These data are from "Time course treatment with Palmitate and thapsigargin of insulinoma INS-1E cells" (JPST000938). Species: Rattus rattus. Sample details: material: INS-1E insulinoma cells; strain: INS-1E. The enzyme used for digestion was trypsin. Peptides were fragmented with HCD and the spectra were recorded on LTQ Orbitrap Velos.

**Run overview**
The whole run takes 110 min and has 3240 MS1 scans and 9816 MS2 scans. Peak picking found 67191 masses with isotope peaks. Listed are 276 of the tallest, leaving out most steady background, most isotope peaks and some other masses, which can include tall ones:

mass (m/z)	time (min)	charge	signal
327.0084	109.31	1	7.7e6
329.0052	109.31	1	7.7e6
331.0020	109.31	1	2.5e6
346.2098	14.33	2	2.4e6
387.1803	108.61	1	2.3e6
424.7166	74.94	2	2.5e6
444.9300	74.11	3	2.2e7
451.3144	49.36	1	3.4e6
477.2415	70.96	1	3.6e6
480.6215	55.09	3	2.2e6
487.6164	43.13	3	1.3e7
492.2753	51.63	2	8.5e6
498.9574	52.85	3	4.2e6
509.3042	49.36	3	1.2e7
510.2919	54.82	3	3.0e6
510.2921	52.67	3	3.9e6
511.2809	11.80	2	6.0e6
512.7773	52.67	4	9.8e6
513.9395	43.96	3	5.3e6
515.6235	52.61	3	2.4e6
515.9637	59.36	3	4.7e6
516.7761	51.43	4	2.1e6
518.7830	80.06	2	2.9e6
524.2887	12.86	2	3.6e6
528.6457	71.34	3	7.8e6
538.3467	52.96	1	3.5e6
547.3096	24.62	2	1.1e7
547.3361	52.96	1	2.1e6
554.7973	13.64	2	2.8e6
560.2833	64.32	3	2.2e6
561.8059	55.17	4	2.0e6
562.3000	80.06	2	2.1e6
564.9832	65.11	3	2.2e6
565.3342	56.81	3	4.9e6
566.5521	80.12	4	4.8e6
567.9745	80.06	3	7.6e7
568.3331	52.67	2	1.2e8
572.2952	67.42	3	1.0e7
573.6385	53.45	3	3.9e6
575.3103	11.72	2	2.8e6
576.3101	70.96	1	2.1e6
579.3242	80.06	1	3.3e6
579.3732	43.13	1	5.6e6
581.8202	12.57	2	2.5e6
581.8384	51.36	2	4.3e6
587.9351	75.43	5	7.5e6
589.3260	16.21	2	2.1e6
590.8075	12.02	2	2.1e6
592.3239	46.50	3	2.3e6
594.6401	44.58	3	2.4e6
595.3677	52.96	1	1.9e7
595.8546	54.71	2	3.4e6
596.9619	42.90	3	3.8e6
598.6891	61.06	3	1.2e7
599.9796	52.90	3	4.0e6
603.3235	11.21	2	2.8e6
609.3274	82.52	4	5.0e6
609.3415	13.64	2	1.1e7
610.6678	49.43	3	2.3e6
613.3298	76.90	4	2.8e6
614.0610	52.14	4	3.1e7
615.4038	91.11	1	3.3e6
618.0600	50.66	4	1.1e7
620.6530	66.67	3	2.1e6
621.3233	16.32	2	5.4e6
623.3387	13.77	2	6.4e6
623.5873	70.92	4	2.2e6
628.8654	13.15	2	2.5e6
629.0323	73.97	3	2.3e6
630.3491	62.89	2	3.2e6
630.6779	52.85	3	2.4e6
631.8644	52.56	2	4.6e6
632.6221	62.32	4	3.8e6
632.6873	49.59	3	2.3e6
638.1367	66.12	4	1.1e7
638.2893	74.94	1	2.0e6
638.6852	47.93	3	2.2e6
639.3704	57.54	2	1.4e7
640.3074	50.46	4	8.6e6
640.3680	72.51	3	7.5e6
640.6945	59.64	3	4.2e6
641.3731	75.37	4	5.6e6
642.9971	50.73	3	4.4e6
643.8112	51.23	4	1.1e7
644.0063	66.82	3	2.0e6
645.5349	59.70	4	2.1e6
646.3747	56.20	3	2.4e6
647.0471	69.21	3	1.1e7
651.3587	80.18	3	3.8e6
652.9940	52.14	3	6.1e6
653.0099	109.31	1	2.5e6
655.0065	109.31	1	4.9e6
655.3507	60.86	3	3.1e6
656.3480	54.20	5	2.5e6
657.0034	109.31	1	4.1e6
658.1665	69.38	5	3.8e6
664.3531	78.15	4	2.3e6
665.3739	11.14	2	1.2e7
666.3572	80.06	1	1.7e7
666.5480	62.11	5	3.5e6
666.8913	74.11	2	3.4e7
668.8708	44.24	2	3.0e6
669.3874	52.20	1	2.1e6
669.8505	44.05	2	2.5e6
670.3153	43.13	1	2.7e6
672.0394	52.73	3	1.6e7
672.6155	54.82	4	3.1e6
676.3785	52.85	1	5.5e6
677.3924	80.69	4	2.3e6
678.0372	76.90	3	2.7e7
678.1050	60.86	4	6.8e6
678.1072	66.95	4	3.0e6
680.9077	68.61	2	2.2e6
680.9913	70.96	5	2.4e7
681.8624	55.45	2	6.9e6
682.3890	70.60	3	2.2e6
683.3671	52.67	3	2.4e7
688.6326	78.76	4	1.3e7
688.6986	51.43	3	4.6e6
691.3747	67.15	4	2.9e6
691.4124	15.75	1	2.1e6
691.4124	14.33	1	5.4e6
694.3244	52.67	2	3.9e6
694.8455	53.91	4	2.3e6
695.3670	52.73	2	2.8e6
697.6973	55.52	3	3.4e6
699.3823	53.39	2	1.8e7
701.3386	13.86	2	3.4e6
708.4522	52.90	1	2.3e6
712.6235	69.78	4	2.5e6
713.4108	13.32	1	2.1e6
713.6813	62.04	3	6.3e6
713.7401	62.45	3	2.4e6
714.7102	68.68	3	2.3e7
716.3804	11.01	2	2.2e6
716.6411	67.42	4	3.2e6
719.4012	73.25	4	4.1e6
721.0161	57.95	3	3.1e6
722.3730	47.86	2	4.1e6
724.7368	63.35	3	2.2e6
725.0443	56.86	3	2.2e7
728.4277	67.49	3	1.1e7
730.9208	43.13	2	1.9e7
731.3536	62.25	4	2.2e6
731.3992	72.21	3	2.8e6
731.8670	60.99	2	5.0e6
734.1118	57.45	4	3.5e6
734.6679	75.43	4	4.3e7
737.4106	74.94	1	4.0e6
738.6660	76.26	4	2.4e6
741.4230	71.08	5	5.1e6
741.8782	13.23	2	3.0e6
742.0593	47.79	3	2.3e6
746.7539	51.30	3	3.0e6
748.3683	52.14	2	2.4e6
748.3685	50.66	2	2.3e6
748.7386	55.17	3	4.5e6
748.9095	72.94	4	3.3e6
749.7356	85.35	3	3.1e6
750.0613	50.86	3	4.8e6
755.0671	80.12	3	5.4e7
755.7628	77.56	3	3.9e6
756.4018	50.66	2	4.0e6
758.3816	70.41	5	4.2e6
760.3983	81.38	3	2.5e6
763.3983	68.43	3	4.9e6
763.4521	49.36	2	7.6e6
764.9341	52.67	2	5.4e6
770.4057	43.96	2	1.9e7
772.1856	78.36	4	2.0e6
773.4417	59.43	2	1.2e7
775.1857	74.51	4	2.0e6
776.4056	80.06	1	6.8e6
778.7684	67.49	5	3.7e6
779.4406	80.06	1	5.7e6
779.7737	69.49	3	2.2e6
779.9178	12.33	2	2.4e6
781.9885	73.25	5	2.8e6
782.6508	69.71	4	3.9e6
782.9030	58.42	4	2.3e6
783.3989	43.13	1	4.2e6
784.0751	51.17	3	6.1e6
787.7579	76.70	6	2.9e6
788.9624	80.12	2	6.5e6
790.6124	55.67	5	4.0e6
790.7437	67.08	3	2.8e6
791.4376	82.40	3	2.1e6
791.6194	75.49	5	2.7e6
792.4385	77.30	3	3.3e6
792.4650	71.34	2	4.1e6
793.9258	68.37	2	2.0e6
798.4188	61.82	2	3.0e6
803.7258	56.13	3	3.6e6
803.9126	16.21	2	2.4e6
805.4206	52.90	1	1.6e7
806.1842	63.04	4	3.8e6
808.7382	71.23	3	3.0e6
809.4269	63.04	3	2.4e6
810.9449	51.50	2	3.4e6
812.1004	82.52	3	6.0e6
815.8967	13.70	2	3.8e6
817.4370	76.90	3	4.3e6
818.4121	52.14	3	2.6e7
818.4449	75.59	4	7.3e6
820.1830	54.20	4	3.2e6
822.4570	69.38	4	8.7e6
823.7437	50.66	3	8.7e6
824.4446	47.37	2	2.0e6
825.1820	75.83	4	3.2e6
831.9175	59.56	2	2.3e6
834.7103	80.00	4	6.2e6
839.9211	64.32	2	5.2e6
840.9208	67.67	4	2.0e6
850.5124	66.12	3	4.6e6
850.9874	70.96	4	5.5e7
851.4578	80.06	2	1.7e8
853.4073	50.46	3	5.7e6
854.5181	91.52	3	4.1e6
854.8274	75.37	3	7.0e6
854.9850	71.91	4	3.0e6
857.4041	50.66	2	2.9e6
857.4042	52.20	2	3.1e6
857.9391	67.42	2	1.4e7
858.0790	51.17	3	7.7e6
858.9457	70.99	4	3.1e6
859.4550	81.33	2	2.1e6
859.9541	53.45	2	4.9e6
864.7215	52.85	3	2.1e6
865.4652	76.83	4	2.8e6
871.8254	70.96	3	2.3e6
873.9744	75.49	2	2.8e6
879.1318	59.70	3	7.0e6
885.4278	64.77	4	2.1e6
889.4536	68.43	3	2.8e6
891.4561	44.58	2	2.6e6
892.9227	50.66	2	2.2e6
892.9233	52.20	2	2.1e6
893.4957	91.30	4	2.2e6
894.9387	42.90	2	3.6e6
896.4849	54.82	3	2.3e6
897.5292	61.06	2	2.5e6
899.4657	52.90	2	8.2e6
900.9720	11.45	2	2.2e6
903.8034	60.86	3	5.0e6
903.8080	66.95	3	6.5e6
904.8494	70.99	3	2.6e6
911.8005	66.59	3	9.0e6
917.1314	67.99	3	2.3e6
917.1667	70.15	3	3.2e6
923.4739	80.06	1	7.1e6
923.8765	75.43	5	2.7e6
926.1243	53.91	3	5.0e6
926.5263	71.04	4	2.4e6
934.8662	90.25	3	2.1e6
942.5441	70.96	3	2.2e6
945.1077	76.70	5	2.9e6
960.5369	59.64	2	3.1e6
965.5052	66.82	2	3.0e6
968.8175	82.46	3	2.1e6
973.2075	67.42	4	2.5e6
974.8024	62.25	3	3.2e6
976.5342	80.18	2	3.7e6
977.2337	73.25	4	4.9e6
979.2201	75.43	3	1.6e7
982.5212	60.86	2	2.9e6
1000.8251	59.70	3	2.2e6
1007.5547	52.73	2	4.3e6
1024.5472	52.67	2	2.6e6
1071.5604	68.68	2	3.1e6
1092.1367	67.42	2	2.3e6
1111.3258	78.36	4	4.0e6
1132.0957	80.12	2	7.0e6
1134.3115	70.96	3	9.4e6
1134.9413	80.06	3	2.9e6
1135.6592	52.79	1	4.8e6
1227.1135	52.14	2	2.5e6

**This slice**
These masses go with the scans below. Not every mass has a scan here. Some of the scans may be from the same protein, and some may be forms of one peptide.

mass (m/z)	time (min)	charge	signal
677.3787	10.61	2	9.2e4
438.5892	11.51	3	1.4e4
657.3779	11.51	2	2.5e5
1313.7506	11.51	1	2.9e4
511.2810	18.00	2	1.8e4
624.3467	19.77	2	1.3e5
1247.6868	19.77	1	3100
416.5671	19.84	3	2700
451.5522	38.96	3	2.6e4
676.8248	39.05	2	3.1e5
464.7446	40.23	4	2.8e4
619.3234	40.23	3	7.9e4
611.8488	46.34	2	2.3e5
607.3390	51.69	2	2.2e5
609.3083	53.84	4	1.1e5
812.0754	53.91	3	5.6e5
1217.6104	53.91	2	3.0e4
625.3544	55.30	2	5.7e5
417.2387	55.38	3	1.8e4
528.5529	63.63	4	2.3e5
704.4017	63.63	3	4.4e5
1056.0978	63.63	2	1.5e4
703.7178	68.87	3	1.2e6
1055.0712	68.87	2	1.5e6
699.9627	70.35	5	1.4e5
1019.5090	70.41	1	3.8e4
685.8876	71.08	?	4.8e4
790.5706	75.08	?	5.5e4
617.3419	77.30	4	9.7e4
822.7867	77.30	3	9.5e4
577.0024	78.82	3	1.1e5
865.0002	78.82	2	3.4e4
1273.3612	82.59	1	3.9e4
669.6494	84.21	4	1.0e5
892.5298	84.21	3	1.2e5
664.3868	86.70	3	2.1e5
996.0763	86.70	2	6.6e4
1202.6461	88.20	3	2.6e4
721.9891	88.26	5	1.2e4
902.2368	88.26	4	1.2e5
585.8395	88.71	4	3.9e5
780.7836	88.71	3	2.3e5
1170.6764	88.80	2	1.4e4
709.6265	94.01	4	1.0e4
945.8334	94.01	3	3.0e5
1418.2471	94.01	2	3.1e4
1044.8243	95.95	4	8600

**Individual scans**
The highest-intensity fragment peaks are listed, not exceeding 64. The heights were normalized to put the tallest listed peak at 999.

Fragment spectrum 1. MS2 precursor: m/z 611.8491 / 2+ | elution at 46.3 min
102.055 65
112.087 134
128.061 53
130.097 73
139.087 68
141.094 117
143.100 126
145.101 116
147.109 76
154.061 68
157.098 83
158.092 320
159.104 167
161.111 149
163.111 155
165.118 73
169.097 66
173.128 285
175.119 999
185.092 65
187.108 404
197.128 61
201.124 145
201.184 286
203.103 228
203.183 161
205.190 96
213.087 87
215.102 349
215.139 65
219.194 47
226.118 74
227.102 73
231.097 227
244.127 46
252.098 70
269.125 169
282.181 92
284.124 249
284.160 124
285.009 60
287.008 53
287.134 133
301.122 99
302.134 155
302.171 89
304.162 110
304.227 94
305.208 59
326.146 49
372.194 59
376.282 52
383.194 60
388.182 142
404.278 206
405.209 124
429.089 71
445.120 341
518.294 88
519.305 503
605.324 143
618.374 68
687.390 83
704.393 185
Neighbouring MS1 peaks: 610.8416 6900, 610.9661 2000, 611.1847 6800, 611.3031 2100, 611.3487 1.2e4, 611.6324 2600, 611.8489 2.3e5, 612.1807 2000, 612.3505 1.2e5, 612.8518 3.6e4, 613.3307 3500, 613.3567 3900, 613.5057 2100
Shortlist: {"[+304.2054]-VDVSLTER": "very strong, 99%"}
Protein: Vacuolar protein sorting-associated protein 53 homolog (Vps53, A6HGU5, Rattus norvegicus)
Assigned peaks: 175.119 [y1], 304.162 [y2], 405.209 [y3], 518.294 [y4], 605.324 [y5], 704.393 [y6], 404.278 [b1], 519.305 [b2], 618.374 [b3], 158.092 [y1-NH3], 287.134 [y2-NH3], 388.182 [y3-NH3], 687.390 [b4-H2O], 376.282 [a1], 284.124 [internal-DVS-H2O], 284.160 [internal-SLT-H2O], 302.134 [internal-DVS], 302.171 [internal-SLT], 102.055 [immonium E], 112.087 [immonium R-NH3], 305.208 [cleaved tag]

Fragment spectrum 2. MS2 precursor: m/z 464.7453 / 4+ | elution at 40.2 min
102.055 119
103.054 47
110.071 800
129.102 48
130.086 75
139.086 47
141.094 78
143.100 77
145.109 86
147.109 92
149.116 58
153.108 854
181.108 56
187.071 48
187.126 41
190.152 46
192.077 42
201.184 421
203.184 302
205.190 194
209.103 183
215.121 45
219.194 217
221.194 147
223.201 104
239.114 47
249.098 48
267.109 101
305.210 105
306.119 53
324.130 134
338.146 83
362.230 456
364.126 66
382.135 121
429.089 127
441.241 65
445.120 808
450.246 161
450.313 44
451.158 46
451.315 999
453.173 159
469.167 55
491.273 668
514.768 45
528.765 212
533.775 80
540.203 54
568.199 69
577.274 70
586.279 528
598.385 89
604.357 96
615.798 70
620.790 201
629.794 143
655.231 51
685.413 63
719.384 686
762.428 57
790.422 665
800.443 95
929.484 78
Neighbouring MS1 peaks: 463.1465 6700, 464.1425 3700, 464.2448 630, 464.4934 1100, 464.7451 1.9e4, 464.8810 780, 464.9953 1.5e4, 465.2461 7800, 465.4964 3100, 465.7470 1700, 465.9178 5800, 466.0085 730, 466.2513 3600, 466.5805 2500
Shortlist: {"[+304.2054]-GEIDAHEDSFK[+304.2054]": "very strong, 99%"}
Protein: Spectrin alpha chain, non-erythrocytic 1 (Sptan1, P16086, Rattus norvegicus)
Assigned peaks: 451.315 [y1], 598.385 [y2], 685.413 [y3], 800.443 [y4], 929.484 [y5], 533.775 [y6++], 362.230 [b1], 491.273 [b2], 604.357 [b3], 719.384 [b4], 790.422 [b5], 528.765 [b7++], 586.279 [b8++], 629.794 [b9++], 577.274 [b8-H2O++], 620.790 [b9-H2O++], 762.428 [a5], 181.108 [internal-AH-CO], 187.071 [internal-DA], 209.103 [internal-AH], 239.114 [internal-HE-CO], 249.098 [internal-HE-H2O], 267.109 [internal-HE], 324.130 [internal-DAH], 338.146 [internal-AHE], 364.126 [internal-HED-H2O], 382.135 [internal-HED], 453.173 [internal-DAHE], 469.167 [internal-HEDS], 102.055 [immonium E], 110.071 [immonium H], 305.210 [cleaved tag]

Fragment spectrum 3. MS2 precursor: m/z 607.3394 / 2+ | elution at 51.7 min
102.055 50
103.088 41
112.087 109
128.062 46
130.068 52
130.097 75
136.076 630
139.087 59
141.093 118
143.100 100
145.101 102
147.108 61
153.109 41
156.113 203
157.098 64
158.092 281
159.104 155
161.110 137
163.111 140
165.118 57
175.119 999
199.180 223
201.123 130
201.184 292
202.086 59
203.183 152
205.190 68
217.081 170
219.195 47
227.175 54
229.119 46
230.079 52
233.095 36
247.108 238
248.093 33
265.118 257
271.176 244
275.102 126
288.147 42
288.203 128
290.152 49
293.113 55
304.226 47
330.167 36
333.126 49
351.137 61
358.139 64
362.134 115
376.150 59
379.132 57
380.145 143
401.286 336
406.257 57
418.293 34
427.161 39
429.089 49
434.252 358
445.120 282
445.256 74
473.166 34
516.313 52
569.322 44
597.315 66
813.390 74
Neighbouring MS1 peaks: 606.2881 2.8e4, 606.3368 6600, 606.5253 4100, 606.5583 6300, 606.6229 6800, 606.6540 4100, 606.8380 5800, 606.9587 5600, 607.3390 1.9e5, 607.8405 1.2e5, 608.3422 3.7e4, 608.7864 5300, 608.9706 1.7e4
Shortlist: {"[+304.2054]-EYTDIIR": "very strong, 99%"}
Protein: Cell division cycle 34, ubiqiutin conjugating enzyme (Cdc34, D4A453, Rattus norvegicus)
Assigned peaks: 175.119 [y1], 288.203 [y2], 401.286 [y3], 516.313 [y4], 434.252 [b1], 597.315 [b2], 813.390 [b4], 158.092 [y1-NH3], 271.176 [y2-NH3], 406.257 [a1], 569.322 [a2], 199.180 [internal-II-CO], 201.123 [internal-DI-CO], 217.081 [internal-TD], 227.175 [internal-II], 229.119 [internal-DI], 247.108 [internal-YT-H2O], 265.118 [internal-YT], 330.167 [internal-TDI], 362.134 [internal-YTD-H2O], 380.145 [internal-YTD], 102.055 [immonium E], 112.087 [immonium R-NH3], 136.076 [immonium Y]

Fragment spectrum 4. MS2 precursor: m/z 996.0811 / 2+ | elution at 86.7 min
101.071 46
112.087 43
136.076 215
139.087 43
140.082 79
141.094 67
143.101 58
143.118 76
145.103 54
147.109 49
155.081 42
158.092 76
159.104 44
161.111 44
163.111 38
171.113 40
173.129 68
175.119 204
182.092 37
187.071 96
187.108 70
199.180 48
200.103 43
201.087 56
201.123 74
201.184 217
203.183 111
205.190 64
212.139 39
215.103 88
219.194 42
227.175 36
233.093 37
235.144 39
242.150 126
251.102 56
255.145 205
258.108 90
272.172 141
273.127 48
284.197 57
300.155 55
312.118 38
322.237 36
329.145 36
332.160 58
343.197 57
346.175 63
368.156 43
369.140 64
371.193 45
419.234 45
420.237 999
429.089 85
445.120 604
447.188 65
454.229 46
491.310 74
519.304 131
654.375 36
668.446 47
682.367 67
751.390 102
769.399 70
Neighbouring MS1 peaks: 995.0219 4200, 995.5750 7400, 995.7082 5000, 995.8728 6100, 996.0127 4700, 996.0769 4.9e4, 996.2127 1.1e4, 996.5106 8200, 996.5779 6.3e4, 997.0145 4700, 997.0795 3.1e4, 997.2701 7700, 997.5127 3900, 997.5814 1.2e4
Shortlist: {"[+304.2054]-DVYSILQAEGILLPR": "strong, 90%"}
Protein: Inositol hexakisphosphate and diphosphoinositol-pentakisphosphate kinase (Ppip5k2, A0ABK0LQY2, Rattus norvegicus)
Assigned peaks: 175.119 [y1], 272.172 [y2], 668.446 [y6], 420.237 [b1], 519.304 [b2], 682.367 [b3], 769.399 [b4], 158.092 [y1-NH3], 255.145 [y2-NH3], 751.390 [b4-H2O], 491.310 [a2], 654.375 [a3], 258.108 [internal-AEG], 284.197 [internal-GIL], 300.155 [internal-EGI], 329.145 [internal-QAE], 371.193 [internal-AEGI], 101.071 [immonium Q], 112.087 [immonium R-NH3], 136.076 [immonium Y]

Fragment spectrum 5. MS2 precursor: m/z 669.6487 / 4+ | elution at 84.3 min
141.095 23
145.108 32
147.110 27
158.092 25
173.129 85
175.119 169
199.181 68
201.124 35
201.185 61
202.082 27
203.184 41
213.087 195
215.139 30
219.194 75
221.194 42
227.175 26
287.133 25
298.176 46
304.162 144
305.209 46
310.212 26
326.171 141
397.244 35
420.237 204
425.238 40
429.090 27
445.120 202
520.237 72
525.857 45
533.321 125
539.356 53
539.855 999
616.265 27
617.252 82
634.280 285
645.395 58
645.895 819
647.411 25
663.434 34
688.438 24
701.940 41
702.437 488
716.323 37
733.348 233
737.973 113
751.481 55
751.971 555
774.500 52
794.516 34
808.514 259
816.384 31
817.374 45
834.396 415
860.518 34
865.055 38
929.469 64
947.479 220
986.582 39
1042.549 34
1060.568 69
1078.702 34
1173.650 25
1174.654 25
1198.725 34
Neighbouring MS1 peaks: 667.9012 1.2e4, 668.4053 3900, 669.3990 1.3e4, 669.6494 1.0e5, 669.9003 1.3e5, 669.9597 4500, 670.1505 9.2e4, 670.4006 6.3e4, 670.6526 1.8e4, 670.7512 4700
Shortlist: {"[+304.2054]-DLLK[+304.2054]PDLVLLLTVNSEER": "very strong, 99%"}
Protein: UMP-CMP kinase 2, mitochondrial (Cmpk2, D3ZC63, Rattus norvegicus)
Assigned peaks: 175.119 [y1], 304.162 [y2], 520.237 [y4], 634.280 [y5], 733.348 [y6], 834.396 [y7], 947.479 [y8], 1060.568 [y9], 1173.650 [y10], 420.237 [b1], 533.321 [b2], 1078.702 [b4], 539.855 [b4++], 645.895 [b6++], 702.437 [b7++], 751.971 [b8++], 808.514 [b9++], 865.055 [b10++], 158.092 [y1-NH3], 287.133 [y2-NH3], 616.265 [y5-H2O], 617.252 [y5-NH3], 716.323 [y6-NH3], 816.384 [y7-H2O], 817.374 [y7-NH3], 929.469 [y8-H2O], 1042.549 [y9-H2O], 173.129 [internal-TV-CO], 199.181 [internal-LL-CO], 201.124 [internal-TV], 202.082 [internal-NS], 213.087 [internal-PD], 215.139 [internal-LT], 227.175 [internal-LL], 326.171 [internal-PDL], 425.238 [internal-PDLV], 645.395 [internal-K[+304.2054]PD], 305.209 [cleaved tag], 1174.654 [y10 iso1]

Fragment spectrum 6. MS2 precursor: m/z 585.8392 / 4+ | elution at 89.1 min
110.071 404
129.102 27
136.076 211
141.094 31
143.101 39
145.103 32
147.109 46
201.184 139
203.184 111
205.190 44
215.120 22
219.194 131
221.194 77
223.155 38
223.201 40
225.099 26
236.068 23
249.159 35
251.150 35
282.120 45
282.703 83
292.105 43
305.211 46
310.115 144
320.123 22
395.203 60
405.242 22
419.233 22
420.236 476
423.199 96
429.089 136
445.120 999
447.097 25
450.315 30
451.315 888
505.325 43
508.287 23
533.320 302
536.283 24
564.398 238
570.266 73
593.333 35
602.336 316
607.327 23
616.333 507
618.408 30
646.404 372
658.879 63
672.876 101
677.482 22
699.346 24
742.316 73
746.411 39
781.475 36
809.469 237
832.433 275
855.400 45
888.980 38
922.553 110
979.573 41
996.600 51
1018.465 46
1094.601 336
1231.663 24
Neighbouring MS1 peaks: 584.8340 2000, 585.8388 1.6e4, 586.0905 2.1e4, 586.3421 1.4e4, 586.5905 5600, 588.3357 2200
Shortlist: {"[+304.2054]-DILYIGDHIFGDILK[+304.2054]": "very strong, 99%"}
Protein: Cytosolic purine 5'-nucleotidase (Nt5c2, D3ZMY7, Rattus norvegicus)
Assigned peaks: 451.315 [y1], 564.398 [y2], 282.703 [y2++], 677.482 [y3], 996.600 [y6], 420.236 [b1], 533.320 [b2], 646.404 [b3], 809.469 [b4], 922.553 [b5], 979.573 [b6], 1094.601 [b7], 1231.663 [b8], 616.333 [b8++], 672.876 [b9++], 746.411 [b10++], 832.433 [b12++], 888.980 [b13++], 607.327 [b8-H2O++], 505.325 [a2], 618.408 [a3], 781.475 [a4], 223.155 [internal-HI-CO], 251.150 [internal-HI], 310.115 [internal-GDH], 320.123 [internal-FGD], 423.199 [internal-IGDH], 110.071 [immonium H], 136.076 [immonium Y], 305.211 [cleaved tag]

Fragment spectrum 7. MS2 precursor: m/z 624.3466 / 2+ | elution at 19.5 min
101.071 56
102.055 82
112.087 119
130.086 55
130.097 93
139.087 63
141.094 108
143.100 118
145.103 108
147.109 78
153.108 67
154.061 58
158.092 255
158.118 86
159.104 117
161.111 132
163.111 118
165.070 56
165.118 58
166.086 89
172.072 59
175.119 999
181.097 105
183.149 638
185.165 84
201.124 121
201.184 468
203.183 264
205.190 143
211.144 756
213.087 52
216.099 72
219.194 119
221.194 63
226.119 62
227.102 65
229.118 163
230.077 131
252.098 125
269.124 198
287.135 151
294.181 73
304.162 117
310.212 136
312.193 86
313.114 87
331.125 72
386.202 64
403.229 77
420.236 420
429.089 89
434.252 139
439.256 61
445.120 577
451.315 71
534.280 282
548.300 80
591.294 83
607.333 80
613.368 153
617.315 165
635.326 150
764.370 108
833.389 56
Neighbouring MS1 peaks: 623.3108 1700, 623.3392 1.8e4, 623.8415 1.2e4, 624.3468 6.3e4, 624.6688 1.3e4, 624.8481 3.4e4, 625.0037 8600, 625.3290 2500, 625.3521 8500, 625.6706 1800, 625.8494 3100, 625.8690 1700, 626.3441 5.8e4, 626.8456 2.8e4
Shortlist: {"[+304.2054]-DNTPLVER": "very strong, 99%"}
Protein: Signal recognition particle subunit SRP68 (Srp68, A0A8I6G2B2, Rattus norvegicus)
Assigned peaks: 175.119 [y1], 304.162 [y2], 403.229 [y3], 613.368 [y5], 420.236 [b1], 534.280 [b2], 635.326 [b3], 158.092 [y1-NH3], 287.135 [y2-NH3], 386.202 [y3-NH3], 617.315 [b3-H2O], 607.333 [a3], 294.181 [internal-TPL-H2O], 310.212 [internal-PLV], 312.193 [internal-TPL], 439.256 [internal-PLVE], 102.055 [immonium E], 112.087 [immonium R-NH3]

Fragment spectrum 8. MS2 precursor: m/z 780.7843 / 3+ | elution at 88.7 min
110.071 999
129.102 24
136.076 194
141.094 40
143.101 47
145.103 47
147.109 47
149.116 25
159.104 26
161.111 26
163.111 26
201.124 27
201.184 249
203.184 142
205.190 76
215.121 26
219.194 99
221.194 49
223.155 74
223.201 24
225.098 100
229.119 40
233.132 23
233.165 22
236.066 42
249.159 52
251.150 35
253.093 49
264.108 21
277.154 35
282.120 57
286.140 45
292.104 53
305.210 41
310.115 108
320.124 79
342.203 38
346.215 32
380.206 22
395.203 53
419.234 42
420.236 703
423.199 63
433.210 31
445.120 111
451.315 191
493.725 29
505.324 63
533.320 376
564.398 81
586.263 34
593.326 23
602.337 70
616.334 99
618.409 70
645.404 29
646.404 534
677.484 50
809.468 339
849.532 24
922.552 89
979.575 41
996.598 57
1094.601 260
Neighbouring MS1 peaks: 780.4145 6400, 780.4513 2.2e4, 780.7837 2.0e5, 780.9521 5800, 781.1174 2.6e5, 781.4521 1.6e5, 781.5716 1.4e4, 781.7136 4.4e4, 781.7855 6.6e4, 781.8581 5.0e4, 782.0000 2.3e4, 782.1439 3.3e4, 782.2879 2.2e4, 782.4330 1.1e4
The same neutral mass as scan 6, at another charge and at about the same time. The peaks in common include that scan's b5, b6, b7, b8++, y1, y2, y3 and y6.
Shortlist: {"[+304.2054]-DILYIGDHIFGDILK[+304.2054]": "very strong, 99%"}
Protein: Cytosolic purine 5'-nucleotidase (Nt5c2, D3ZMY7, Rattus norvegicus)
Assigned peaks: 451.315 [y1], 564.398 [y2], 677.484 [y3], 849.532 [y5], 996.598 [y6], 420.236 [b1], 533.320 [b2], 646.404 [b3], 809.468 [b4], 922.552 [b5], 979.575 [b6], 1094.601 [b7], 616.334 [b8++], 505.324 [a2], 618.409 [a3], 201.124 [internal-DI-CO], 223.155 [internal-HI-CO], 225.098 [internal-DH-CO], 229.119 [internal-DI], 249.159 [internal-LY-CO], 251.150 [internal-HI], 253.093 [internal-DH], 277.154 [internal-LY], 286.140 [internal-IGD], 310.115 [internal-GDH], 320.124 [internal-FGD], 342.203 [internal-DIL], 423.199 [internal-IGDH], 433.210 [internal-IFGD], 110.071 [immonium H], 136.076 [immonium Y], 305.210 [cleaved tag]

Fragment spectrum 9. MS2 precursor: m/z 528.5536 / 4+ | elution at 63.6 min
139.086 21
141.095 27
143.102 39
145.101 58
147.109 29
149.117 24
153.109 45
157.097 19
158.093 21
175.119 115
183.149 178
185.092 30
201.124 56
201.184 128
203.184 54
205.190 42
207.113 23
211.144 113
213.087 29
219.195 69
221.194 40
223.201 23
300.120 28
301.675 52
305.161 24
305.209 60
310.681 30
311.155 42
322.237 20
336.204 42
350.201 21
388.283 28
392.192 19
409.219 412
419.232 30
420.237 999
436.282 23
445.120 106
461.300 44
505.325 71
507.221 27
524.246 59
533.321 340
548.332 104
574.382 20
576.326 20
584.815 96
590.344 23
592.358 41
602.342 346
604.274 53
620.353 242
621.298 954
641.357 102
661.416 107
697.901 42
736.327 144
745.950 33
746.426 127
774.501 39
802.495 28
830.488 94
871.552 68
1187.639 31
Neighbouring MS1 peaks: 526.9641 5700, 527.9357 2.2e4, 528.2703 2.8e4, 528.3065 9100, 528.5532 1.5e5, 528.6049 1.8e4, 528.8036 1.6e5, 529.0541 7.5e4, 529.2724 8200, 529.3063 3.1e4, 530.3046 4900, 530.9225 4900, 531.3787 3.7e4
Shortlist: {"[+304.2054]-DISPLLK[+304.2054]DPDSFR": "very strong, 99%"}
Protein: Adenine phosphoribosyltransferase (Aprt, P36972, Rattus norvegicus)
Assigned peaks: 175.119 [y1], 409.219 [y3], 524.246 [y4], 621.298 [y5], 311.155 [y5++], 736.327 [y6], 584.815 [y7++], 641.357 [y8++], 697.901 [y9++], 746.426 [y10++], 420.237 [b1], 533.321 [b2], 620.353 [b3], 830.488 [b5], 745.950 [b8++], 158.093 [y1-NH3], 305.161 [y2-NH3], 392.192 [y3-NH3], 507.221 [y4-NH3], 604.274 [y5-NH3], 602.342 [b3-H2O], 505.325 [a2], 592.358 [a3], 802.495 [a5], 157.097 [internal-SP-CO], 183.149 [internal-PL-CO], 185.092 [internal-SP], 201.124 [internal-IS], 211.144 [internal-PL], 213.087 [internal-DP], 300.120 [internal-PDS], 548.332 [internal-K[+304.2054]D], 661.416 [internal-LK[+304.2054]D], 774.501 [internal-LLK[+304.2054]D], 871.552 [internal-PLLK[+304.2054]D], 305.209 [cleaved tag]

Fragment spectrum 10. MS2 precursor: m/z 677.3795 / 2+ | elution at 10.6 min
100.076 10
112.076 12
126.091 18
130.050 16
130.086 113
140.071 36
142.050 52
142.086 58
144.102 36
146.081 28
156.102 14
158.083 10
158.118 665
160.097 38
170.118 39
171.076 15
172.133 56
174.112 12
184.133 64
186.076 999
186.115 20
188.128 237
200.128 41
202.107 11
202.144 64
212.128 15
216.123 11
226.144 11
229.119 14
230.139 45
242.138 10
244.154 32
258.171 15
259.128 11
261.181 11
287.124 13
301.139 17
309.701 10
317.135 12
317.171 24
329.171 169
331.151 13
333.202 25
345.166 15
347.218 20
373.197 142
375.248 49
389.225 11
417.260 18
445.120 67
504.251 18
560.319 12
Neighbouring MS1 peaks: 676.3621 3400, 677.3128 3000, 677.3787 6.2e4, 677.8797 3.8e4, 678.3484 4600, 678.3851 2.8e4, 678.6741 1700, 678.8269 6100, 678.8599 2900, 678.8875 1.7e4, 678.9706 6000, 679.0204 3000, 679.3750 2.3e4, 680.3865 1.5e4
Shortlist: none found

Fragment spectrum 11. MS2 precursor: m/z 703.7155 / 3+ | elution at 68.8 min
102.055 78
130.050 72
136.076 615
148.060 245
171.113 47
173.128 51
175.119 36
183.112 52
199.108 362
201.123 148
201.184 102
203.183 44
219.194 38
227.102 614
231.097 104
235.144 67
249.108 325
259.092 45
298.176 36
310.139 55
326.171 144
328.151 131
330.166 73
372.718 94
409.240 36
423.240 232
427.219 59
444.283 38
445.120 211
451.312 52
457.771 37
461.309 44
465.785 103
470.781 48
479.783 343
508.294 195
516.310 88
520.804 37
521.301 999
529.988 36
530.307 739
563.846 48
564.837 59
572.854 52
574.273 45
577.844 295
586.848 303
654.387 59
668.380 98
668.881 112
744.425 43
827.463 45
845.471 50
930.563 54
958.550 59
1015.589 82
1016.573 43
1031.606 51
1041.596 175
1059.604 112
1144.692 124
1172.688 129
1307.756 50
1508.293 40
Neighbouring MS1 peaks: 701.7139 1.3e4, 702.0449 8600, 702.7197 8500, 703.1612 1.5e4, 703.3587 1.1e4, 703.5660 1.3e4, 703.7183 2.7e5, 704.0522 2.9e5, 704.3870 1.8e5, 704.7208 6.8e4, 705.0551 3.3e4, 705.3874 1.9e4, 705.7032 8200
Shortlist: {"[+304.2054]-RGPETLTLYVTPEVTE": "very strong, 99%"}
Protein: Serine protease HTRA2, mitochondrial (Htra2, F7FLZ6, Rattus norvegicus)
Assigned peaks: 148.060 [y1], 249.108 [y2], 574.273 [y5], 461.309 [b1], 744.425 [b4], 372.718 [b4++], 845.471 [b5], 423.240 [b5++], 958.550 [b6], 479.783 [b6++], 1059.604 [b7], 530.307 [b7++], 1172.688 [b8], 586.848 [b8++], 668.380 [b9++], 130.050 [y1-H2O], 231.097 [y2-H2O], 330.166 [y3-H2O], 827.463 [b5-H2O], 470.781 [b6-H2O++], 1041.596 [b7-H2O], 521.301 [b7-H2O++], 577.844 [b8-H2O++], 930.563 [a6], 1031.606 [a7], 1144.692 [a8], 171.113 [internal-TP-CO], 173.128 [internal-VT-CO], 183.112 [internal-VT-H2O], 199.108 [internal-TP], 201.123 [internal-VT], 227.102 [internal-PE], 298.176 [internal-VTP], 310.139 [internal-PET-H2O], 326.171 [internal-PEV], 328.151 [internal-PET], 427.219 [internal-VTPE], 102.055 [immonium E], 136.076 [immonium Y], 668.881 [b9++ iso1]

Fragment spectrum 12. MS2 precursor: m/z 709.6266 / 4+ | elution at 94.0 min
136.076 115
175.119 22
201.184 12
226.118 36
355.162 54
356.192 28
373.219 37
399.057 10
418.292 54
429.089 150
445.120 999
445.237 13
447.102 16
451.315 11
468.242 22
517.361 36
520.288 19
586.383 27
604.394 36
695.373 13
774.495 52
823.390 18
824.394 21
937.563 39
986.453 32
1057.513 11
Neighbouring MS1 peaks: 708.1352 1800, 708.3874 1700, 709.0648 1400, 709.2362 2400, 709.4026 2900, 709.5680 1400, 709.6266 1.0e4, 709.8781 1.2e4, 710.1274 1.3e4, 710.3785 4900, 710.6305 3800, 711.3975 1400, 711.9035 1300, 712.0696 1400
Shortlist: {"[+304.2054]-LVSIGYPQELLNFAYDSTFPTR": "very strong, 99%"}
Protein: Cytosolic purine 5'-nucleotidase (Nt5c2, D3ZMY7, Rattus norvegicus)
Assigned peaks: 175.119 [y1], 373.219 [y3], 520.288 [y4], 823.390 [y7], 986.453 [y8], 1057.513 [y9], 418.292 [b1], 517.361 [b2], 604.394 [b3], 774.495 [b5], 937.563 [b6], 356.192 [y3-NH3], 586.383 [b3-H2O], 355.162 [internal-PQE], 468.242 [internal-PQEL], 695.373 [internal-PQELLN], 136.076 [immonium Y]

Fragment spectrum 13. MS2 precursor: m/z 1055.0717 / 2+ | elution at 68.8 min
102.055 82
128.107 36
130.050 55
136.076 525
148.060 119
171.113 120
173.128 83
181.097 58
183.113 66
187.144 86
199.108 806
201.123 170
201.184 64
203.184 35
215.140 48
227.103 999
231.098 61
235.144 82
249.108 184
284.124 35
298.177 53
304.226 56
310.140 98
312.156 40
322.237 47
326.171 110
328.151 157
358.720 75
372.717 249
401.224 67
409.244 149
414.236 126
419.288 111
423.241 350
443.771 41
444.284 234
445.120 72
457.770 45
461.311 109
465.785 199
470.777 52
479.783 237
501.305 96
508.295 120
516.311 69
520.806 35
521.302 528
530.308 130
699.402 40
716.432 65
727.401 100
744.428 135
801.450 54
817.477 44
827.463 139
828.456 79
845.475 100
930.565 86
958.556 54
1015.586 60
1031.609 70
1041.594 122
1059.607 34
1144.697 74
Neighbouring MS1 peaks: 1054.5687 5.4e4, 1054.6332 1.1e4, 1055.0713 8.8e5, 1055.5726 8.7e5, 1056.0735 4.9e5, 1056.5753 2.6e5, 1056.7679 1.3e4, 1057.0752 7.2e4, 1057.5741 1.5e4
Same neutral mass as scan 11, in a different charge state and at about the same time. Shared peaks include that scan's b1, b4, b5, b6, b7, y1 and y2.
Shortlist: {"[+304.2054]-RGPETLTLYVTPEVTE": "strong, 90%"}
Protein: Serine protease HTRA2, mitochondrial (Htra2, F7FLZ6, Rattus norvegicus)
Assigned peaks: 148.060 [y1], 249.108 [y2], 461.311 [b1], 744.428 [b4], 845.475 [b5], 958.556 [b6], 1059.607 [b7], 130.050 [y1-H2O], 231.098 [y2-H2O], 501.305 [b2-NH3], 727.401 [b4-NH3], 827.463 [b5-H2O], 828.456 [b5-NH3], 1041.594 [b7-H2O], 716.432 [a4], 817.477 [a5], 930.565 [a6], 1031.609 [a7], 284.124 [internal-GPE], 298.177 [internal-VTP], 310.140 [internal-PET-H2O], 326.171 [internal-PEV], 328.151 [internal-PET], 102.055 [immonium E], 136.076 [immonium Y]

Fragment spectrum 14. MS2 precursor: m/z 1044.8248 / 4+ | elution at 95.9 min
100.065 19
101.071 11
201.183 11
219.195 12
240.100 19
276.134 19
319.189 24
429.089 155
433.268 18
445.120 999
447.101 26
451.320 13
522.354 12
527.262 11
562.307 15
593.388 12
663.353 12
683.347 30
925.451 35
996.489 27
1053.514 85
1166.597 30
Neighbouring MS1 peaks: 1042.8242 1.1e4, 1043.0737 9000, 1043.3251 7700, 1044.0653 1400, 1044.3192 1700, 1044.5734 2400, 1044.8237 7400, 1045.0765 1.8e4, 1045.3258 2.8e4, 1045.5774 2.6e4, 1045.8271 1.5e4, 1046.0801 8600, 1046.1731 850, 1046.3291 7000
Shortlist: unassigned

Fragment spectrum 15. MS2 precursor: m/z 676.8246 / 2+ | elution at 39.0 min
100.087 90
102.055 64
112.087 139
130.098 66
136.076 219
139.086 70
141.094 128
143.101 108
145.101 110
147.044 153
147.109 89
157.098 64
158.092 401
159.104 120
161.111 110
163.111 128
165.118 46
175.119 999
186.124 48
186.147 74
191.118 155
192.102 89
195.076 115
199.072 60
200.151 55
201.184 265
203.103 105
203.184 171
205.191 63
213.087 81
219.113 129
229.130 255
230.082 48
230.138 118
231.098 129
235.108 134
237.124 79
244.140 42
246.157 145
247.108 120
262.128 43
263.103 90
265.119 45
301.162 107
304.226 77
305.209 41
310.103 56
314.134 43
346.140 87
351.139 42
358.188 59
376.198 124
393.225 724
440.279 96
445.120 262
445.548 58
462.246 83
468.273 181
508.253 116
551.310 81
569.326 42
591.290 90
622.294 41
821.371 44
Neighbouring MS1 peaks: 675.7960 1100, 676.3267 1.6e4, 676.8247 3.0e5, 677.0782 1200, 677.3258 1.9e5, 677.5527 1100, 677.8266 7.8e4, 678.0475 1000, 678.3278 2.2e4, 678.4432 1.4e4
Shortlist: {"[+304.2054]-YTEM[+15.9949]DFAR": "very strong, 99%"}
Protein: Ribosome assembly factor mrt4 (Mrto4, A6ITL7, Rattus norvegicus)
Assigned peaks: 175.119 [y1], 246.157 [y2], 393.225 [y3], 508.253 [y4], 468.273 [b1], 569.326 [b2], 158.092 [y1-NH3], 229.130 [y2-NH3], 376.198 [y3-NH3], 591.290 [y5-CH4SO], 821.371 [y7-CH4SO], 551.310 [b2-H2O], 440.279 [a1], 191.118 [internal-FA-CO], 203.103 [internal-TE-CO], 213.087 [internal-TE-H2O], 219.113 [internal-FA], 231.098 [internal-TE], 235.108 [internal-DF-CO], 263.103 [internal-DF], 102.055 [immonium E], 112.087 [immonium R-NH3], 136.076 [immonium Y], 305.209 [cleaved tag]

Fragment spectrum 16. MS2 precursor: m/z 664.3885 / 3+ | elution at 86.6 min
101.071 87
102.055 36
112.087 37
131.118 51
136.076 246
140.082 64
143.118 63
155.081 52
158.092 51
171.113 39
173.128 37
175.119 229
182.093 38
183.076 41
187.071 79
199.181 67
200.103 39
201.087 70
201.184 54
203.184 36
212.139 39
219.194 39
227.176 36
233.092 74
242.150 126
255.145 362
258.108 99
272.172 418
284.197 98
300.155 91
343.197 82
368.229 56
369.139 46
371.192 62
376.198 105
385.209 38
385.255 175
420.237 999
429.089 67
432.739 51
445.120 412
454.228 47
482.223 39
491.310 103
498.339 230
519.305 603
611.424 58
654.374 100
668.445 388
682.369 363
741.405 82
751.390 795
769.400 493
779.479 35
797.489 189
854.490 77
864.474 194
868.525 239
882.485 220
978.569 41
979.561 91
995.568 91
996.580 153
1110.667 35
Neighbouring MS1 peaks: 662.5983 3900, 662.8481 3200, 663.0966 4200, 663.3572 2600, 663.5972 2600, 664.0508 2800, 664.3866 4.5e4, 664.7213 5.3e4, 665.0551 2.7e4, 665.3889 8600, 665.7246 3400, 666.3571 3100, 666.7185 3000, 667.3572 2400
The same neutral mass as scan 4, in a different charge state and at about the same time. Recurring here: that scan's b1, b2, b3, b4, y1, y2 and y6.
Shortlist: {"[+304.2054]-DVYSILQAEGILLPR": "very strong, 99%"}
Protein: Inositol hexakisphosphate and diphosphoinositol-pentakisphosphate kinase (Ppip5k2, A0ABK0LQY2, Rattus norvegicus)
Assigned peaks: 175.119 [y1], 272.172 [y2], 385.255 [y3], 498.339 [y4], 611.424 [y5], 668.445 [y6], 797.489 [y7], 868.525 [y8], 996.580 [y9], 420.237 [b1], 519.305 [b2], 682.369 [b3], 769.400 [b4], 882.485 [b5], 995.568 [b6], 158.092 [y1-NH3], 255.145 [y2-NH3], 368.229 [y3-NH3], 779.479 [y7-H2O], 978.569 [y9-H2O], 979.561 [y9-NH3], 751.390 [b4-H2O], 864.474 [b5-H2O], 491.310 [a2], 654.374 [a3], 741.405 [a4], 854.490 [a5], 143.118 [internal-GI-CO], 171.113 [internal-GI], 183.076 [internal-AE-H2O], 187.071 [internal-EG], 199.181 [internal-IL-CO], 200.103 [internal-QA], 201.087 [internal-AE], 227.176 [internal-IL], 242.150 [internal-LQ], 258.108 [internal-AEG], 284.197 [internal-GIL], 300.155 [internal-EGI], 371.192 [internal-AEGI], 101.071 [immonium Q], 102.055 [immonium E], 112.087 [immonium R-NH3], 136.076 [immonium Y]

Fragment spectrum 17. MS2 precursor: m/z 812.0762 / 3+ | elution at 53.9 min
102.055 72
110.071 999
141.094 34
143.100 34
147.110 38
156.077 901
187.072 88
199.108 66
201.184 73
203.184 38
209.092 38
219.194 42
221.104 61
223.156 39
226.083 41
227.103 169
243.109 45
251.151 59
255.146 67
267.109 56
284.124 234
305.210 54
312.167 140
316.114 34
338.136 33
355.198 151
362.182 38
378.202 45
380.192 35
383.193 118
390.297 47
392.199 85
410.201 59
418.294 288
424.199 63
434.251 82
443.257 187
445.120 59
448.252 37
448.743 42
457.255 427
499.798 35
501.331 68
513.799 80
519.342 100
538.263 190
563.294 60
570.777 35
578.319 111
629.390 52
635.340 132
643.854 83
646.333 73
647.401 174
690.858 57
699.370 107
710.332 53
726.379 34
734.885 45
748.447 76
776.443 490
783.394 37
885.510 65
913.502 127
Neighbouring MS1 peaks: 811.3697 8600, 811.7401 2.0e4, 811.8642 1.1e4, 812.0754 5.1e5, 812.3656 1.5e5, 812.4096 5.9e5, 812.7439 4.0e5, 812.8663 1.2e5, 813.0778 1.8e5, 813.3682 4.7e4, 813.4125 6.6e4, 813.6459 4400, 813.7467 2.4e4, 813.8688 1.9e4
Shortlist: {"[+304.2054]-LTQEHLENQALGEEPEGVH": "very strong, 99%"}
Protein: von Hippel-Lindau disease tumor suppressor (Vhl, Q64259, Rattus norvegicus)
Assigned peaks: 156.077 [y1], 255.146 [y2], 312.167 [y3], 221.104 [y4++], 538.263 [y5], 418.294 [b1], 519.342 [b2], 647.401 [b3], 776.443 [b4], 913.502 [b5], 457.255 [b5++], 513.799 [b6++], 578.319 [b7++], 635.340 [b8++], 699.370 [b9++], 734.885 [b10++], 501.331 [b2-H2O], 629.390 [b3-H2O], 448.252 [b5-H2O++], 448.743 [b5-NH3++], 690.858 [b9-NH3++], 726.379 [b10-NH3++], 390.297 [a1], 748.447 [a4], 885.510 [a5], 187.072 [internal-GE], 199.108 [internal-EP-CO], 209.092 [internal-EP-H2O], 223.156 [internal-HL-CO], 227.103 [internal-EP], 243.109 [internal-NQ], 251.151 [internal-HL], 267.109 [internal-EH], 284.124 [internal-PEG], 316.114 [internal-GEE], 362.182 [internal-EHL-H2O], 380.192 [internal-EHL], 383.193 [internal-PEGV], 102.055 [immonium E], 110.071 [immonium H], 305.210 [cleaved tag]

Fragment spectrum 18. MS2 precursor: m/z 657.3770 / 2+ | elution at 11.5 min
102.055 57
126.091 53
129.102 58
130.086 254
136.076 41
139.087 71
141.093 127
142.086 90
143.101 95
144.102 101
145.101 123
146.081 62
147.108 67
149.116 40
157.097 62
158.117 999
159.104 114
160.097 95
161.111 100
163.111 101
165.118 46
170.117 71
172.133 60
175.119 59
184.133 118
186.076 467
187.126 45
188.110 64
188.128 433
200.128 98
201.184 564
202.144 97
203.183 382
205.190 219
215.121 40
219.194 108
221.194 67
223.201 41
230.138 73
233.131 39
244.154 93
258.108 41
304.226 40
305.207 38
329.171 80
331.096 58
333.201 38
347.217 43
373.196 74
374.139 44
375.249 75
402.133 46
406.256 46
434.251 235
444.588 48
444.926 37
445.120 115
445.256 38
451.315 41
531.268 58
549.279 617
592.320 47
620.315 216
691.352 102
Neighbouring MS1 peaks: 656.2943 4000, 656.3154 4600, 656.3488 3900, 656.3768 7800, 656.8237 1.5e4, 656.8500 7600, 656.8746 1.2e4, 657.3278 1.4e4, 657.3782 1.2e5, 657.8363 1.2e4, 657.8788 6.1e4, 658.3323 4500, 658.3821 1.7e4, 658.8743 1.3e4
Shortlist: {"[+304.2054]-EDAAATK[+304.2054]": "very strong, 99%"}
Protein: Kinectin 1 (Ktn1, A0A8I6A4W2, Rattus norvegicus)
Assigned peaks: 451.315 [y1], 434.251 [b1], 549.279 [b2], 620.315 [b3], 691.352 [b4], 531.268 [b2-H2O], 406.256 [a1], 592.320 [a3], 102.055 [immonium E], 305.207 [cleaved tag]

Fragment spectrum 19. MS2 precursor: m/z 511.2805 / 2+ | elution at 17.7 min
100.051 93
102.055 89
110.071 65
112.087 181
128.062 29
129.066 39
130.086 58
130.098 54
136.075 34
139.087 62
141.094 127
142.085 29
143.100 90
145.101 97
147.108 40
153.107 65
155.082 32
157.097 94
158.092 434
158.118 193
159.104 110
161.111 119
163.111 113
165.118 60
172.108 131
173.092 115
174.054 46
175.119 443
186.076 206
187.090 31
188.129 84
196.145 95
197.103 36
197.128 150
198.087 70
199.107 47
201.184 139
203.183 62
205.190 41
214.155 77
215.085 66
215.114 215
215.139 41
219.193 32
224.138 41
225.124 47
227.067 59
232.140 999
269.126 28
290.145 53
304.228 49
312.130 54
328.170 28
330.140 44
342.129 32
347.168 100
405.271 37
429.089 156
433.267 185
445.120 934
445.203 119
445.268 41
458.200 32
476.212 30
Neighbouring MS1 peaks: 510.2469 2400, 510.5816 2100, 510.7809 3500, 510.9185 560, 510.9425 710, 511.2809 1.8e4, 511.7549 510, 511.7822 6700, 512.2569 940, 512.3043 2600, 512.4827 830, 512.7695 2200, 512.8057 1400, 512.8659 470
Shortlist: no confident match

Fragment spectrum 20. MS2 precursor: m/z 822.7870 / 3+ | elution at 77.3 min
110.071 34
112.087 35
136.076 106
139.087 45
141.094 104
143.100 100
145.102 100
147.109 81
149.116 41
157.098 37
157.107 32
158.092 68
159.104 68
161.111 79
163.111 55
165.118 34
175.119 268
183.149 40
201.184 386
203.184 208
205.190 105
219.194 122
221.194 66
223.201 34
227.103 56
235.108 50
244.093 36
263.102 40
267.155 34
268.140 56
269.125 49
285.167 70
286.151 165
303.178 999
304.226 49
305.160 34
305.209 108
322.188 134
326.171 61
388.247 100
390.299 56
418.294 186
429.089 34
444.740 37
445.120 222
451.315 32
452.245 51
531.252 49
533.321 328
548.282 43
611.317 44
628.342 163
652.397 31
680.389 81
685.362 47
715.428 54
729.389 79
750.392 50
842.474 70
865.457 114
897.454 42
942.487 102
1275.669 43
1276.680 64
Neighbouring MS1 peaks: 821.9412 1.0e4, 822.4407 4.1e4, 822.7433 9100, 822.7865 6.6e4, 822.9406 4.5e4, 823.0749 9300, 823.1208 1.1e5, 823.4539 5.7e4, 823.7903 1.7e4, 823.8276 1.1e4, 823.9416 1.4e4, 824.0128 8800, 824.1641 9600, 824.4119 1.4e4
Shortlist: {"[+304.2054]-IDFFDYSK[+304.2054]LTPLDQR": "very strong, 99%"}
Protein: Ring finger protein 216 (Rnf216, A0ABK0L925, Rattus norvegicus)
Assigned peaks: 175.119 [y1], 303.178 [y2], 628.342 [y5], 729.389 [y6], 842.474 [y7], 418.294 [b1], 533.321 [b2], 680.389 [b3], 942.487 [b5], 157.107 [y1-H2O], 158.092 [y1-NH3], 285.167 [y2-H2O], 286.151 [y2-NH3], 611.317 [y5-NH3], 390.299 [a1], 652.397 [a3], 235.108 [internal-DF-CO], 244.093 [internal-DQ], 263.102 [internal-DF], 326.171 [internal-PLD], 112.087 [immonium R-NH3], 136.076 [immonium Y], 305.209 [cleaved tag]

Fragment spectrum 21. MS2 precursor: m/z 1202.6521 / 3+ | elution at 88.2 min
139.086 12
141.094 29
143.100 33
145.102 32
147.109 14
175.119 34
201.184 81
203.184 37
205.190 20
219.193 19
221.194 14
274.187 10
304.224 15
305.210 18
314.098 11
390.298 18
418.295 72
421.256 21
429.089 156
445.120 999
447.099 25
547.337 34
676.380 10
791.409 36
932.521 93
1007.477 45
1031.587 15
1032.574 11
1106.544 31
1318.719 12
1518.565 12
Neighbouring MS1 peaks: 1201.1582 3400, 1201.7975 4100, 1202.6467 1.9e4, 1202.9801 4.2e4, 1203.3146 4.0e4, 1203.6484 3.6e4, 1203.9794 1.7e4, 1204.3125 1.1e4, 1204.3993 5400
Shortlist: {"[+304.2054]-IEEDSEVLM[+15.9949]M[+15.9949]IK[+304.2054]TQSSLVPALTEFVR": "strong, 90%"}
Protein: Protein CutA (Cuta, Q6MGD0, Rattus norvegicus)
Assigned peaks: 175.119 [y1], 274.187 [y2], 421.256 [y3], 932.521 [y8], 1031.587 [y9], 1318.719 [y12], 418.295 [b1], 547.337 [b2], 676.380 [b3], 791.409 [b4], 1007.477 [b6], 1106.544 [b7], 390.298 [a1], 305.210 [cleaved tag], 1032.574 [y9 iso1]

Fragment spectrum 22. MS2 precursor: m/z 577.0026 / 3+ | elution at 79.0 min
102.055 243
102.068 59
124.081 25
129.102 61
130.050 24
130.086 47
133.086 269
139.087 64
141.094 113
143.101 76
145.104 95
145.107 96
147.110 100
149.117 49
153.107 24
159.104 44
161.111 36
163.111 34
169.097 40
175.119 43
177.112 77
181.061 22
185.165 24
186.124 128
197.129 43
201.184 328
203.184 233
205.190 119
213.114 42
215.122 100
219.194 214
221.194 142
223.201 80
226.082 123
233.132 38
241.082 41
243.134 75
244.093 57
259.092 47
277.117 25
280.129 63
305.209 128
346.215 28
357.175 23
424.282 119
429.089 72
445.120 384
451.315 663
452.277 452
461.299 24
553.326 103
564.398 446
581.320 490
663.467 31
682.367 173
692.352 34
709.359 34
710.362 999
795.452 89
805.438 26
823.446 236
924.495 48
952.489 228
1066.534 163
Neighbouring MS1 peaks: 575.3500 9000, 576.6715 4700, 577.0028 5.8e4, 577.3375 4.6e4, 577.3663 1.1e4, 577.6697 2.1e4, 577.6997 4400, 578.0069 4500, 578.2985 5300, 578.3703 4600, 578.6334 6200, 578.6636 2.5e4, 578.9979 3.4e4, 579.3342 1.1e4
Shortlist: {"[+304.2054]-FEELENVLK[+304.2054]": "very strong, 99%"}
Protein: Kinectin 1 (Ktn1, A0A8I6A4W2, Rattus norvegicus)
Assigned peaks: 451.315 [y1], 564.398 [y2], 663.467 [y3], 452.277 [b1], 581.320 [b2], 710.362 [b3], 823.446 [b4], 952.489 [b5], 1066.534 [b6], 692.352 [b3-H2O], 805.438 [b4-H2O], 424.282 [a1], 553.326 [a2], 682.367 [a3], 795.452 [a4], 924.495 [a5], 226.082 [internal-EN-H2O], 241.082 [internal-EE-H2O], 243.134 [internal-EL], 244.093 [internal-EN], 259.092 [internal-EE], 357.175 [internal-LEN], 102.055 [immonium E], 305.209 [cleaved tag]

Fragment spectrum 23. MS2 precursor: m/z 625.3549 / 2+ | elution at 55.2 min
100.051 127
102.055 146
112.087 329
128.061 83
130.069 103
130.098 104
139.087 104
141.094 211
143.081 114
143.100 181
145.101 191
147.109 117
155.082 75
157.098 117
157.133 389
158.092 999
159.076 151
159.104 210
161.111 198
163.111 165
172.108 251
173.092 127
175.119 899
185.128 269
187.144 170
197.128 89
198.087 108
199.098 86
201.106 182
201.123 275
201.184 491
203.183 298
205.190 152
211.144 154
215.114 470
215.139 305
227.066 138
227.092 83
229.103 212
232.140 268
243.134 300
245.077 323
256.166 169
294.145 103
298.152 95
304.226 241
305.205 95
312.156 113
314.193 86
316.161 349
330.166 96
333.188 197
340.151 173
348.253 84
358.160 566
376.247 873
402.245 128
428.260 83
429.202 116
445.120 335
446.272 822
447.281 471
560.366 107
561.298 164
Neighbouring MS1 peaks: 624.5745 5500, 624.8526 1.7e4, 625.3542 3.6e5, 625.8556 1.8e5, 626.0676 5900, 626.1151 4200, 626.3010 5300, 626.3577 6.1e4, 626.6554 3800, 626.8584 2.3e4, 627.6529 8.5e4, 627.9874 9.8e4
Shortlist: {"[+304.2054]-AALEDLTGR": "very strong, 99%"}
Protein: Kinectin 1 (Ktn1, A0A8I6A4W2, Rattus norvegicus)
Assigned peaks: 175.119 [y1], 232.140 [y2], 333.188 [y3], 446.272 [y4], 561.298 [y5], 376.247 [b1], 447.281 [b2], 560.366 [b3], 158.092 [y1-NH3], 215.114 [y2-NH3], 316.161 [y3-NH3], 428.260 [y4-H2O], 348.253 [a1], 312.156 [internal-DLT-H2O], 330.166 [internal-DLT], 340.151 [internal-LED-H2O], 358.160 [internal-LED], 429.202 [internal-ALED], 102.055 [immonium E], 112.087 [immonium R-NH3]

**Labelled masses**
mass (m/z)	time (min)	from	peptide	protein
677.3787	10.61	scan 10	unknown	-
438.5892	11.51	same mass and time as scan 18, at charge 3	[+304.2054]-EDAAATK[+304.2054]	Ktn1
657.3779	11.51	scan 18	[+304.2054]-EDAAATK[+304.2054]	Ktn1
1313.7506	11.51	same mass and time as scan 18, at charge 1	[+304.2054]-EDAAATK[+304.2054]	Ktn1
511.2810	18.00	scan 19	unknown	-
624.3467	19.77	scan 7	[+304.2054]-DNTPLVER	Srp68
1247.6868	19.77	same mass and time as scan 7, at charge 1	[+304.2054]-DNTPLVER	Srp68
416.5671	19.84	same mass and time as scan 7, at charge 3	[+304.2054]-DNTPLVER	Srp68
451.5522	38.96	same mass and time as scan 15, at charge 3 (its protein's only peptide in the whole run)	[+304.2054]-YTEM[+15.9949]DFAR	Mrto4 (rests on one peptide)
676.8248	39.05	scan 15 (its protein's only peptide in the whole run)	[+304.2054]-YTEM[+15.9949]DFAR	Mrto4 (rests on one peptide)
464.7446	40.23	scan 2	[+304.2054]-GEIDAHEDSFK[+304.2054]	Sptan1
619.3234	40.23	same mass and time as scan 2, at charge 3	[+304.2054]-GEIDAHEDSFK[+304.2054]	Sptan1
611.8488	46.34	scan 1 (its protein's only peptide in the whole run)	[+304.2054]-VDVSLTER	Vps53 (rests on one peptide)
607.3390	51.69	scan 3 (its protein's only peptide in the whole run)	[+304.2054]-EYTDIIR	Cdc34 (rests on one peptide)
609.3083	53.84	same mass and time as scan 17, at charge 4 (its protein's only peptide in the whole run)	[+304.2054]-LTQEHLENQALGEEPEGVH	Vhl (rests on one peptide)
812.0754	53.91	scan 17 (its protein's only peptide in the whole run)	[+304.2054]-LTQEHLENQALGEEPEGVH	Vhl (rests on one peptide)
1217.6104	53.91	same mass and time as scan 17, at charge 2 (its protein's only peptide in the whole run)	[+304.2054]-LTQEHLENQALGEEPEGVH	Vhl (rests on one peptide)
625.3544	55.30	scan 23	[+304.2054]-AALEDLTGR	Ktn1
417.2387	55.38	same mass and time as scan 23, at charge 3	[+304.2054]-AALEDLTGR	Ktn1
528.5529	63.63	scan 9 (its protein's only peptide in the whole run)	[+304.2054]-DISPLLK[+304.2054]DPDSFR	Aprt (rests on one peptide)
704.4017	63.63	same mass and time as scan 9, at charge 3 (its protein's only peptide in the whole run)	[+304.2054]-DISPLLK[+304.2054]DPDSFR	Aprt (rests on one peptide)
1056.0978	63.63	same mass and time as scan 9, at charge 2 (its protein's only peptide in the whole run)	[+304.2054]-DISPLLK[+304.2054]DPDSFR	Aprt (rests on one peptide)
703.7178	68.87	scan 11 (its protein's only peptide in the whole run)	[+304.2054]-RGPETLTLYVTPEVTE	Htra2 (rests on one peptide)
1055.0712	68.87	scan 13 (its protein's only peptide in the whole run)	[+304.2054]-RGPETLTLYVTPEVTE	Htra2 (rests on one peptide)
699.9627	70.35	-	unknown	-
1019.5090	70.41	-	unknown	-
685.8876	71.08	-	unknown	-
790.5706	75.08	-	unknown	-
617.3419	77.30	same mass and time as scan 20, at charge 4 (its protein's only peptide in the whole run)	[+304.2054]-IDFFDYSK[+304.2054]LTPLDQR	Rnf216 (rests on one peptide)
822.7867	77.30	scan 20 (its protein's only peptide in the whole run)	[+304.2054]-IDFFDYSK[+304.2054]LTPLDQR	Rnf216 (rests on one peptide)
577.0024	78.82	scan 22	[+304.2054]-FEELENVLK[+304.2054]	Ktn1
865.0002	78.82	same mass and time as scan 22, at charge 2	[+304.2054]-FEELENVLK[+304.2054]	Ktn1
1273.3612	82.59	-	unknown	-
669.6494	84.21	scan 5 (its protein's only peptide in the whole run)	[+304.2054]-DLLK[+304.2054]PDLVLLLTVNSEER	Cmpk2 (rests on one peptide)
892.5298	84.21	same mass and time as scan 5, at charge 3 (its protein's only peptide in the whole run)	[+304.2054]-DLLK[+304.2054]PDLVLLLTVNSEER	Cmpk2 (rests on one peptide)
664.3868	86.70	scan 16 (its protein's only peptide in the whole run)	[+304.2054]-DVYSILQAEGILLPR	Ppip5k2 (rests on one peptide)
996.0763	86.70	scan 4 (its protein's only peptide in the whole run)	[+304.2054]-DVYSILQAEGILLPR	Ppip5k2 (rests on one peptide)
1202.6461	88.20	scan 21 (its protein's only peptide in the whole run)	[+304.2054]-IEEDSEVLM[+15.9949]M[+15.9949]IK[+304.2054]TQSSLVPALTEFVR	Cuta (rests on one peptide)
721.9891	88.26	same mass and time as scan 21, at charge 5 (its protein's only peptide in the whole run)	[+304.2054]-IEEDSEVLM[+15.9949]M[+15.9949]IK[+304.2054]TQSSLVPALTEFVR	Cuta (rests on one peptide)
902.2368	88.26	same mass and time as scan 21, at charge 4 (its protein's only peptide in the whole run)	[+304.2054]-IEEDSEVLM[+15.9949]M[+15.9949]IK[+304.2054]TQSSLVPALTEFVR	Cuta (rests on one peptide)
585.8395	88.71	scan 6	[+304.2054]-DILYIGDHIFGDILK[+304.2054]	Nt5c2
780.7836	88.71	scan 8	[+304.2054]-DILYIGDHIFGDILK[+304.2054]	Nt5c2
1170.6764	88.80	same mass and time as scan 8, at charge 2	[+304.2054]-DILYIGDHIFGDILK[+304.2054]	Nt5c2
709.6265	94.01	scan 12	[+304.2054]-LVSIGYPQELLNFAYDSTFPTR	Nt5c2
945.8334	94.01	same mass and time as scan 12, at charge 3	[+304.2054]-LVSIGYPQELLNFAYDSTFPTR	Nt5c2
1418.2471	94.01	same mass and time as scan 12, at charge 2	[+304.2054]-LVSIGYPQELLNFAYDSTFPTR	Nt5c2
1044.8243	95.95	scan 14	unknown	-

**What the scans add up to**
- Scans 6, 8 and 12: 2 peptides of Cytosolic purine 5'-nucleotidase (Nt5c2, D3ZMY7, Rattus norvegicus). These scans cover residues 77-98 and 345-359 of its 560 residues.
- Scans 18, 22 and 23: 3 peptides of Kinectin 1 (Ktn1, A0A8I6A4W2, Rattus norvegicus). These scans cover residues 348-354, 883-891 and 903-911 of its 1325 residues.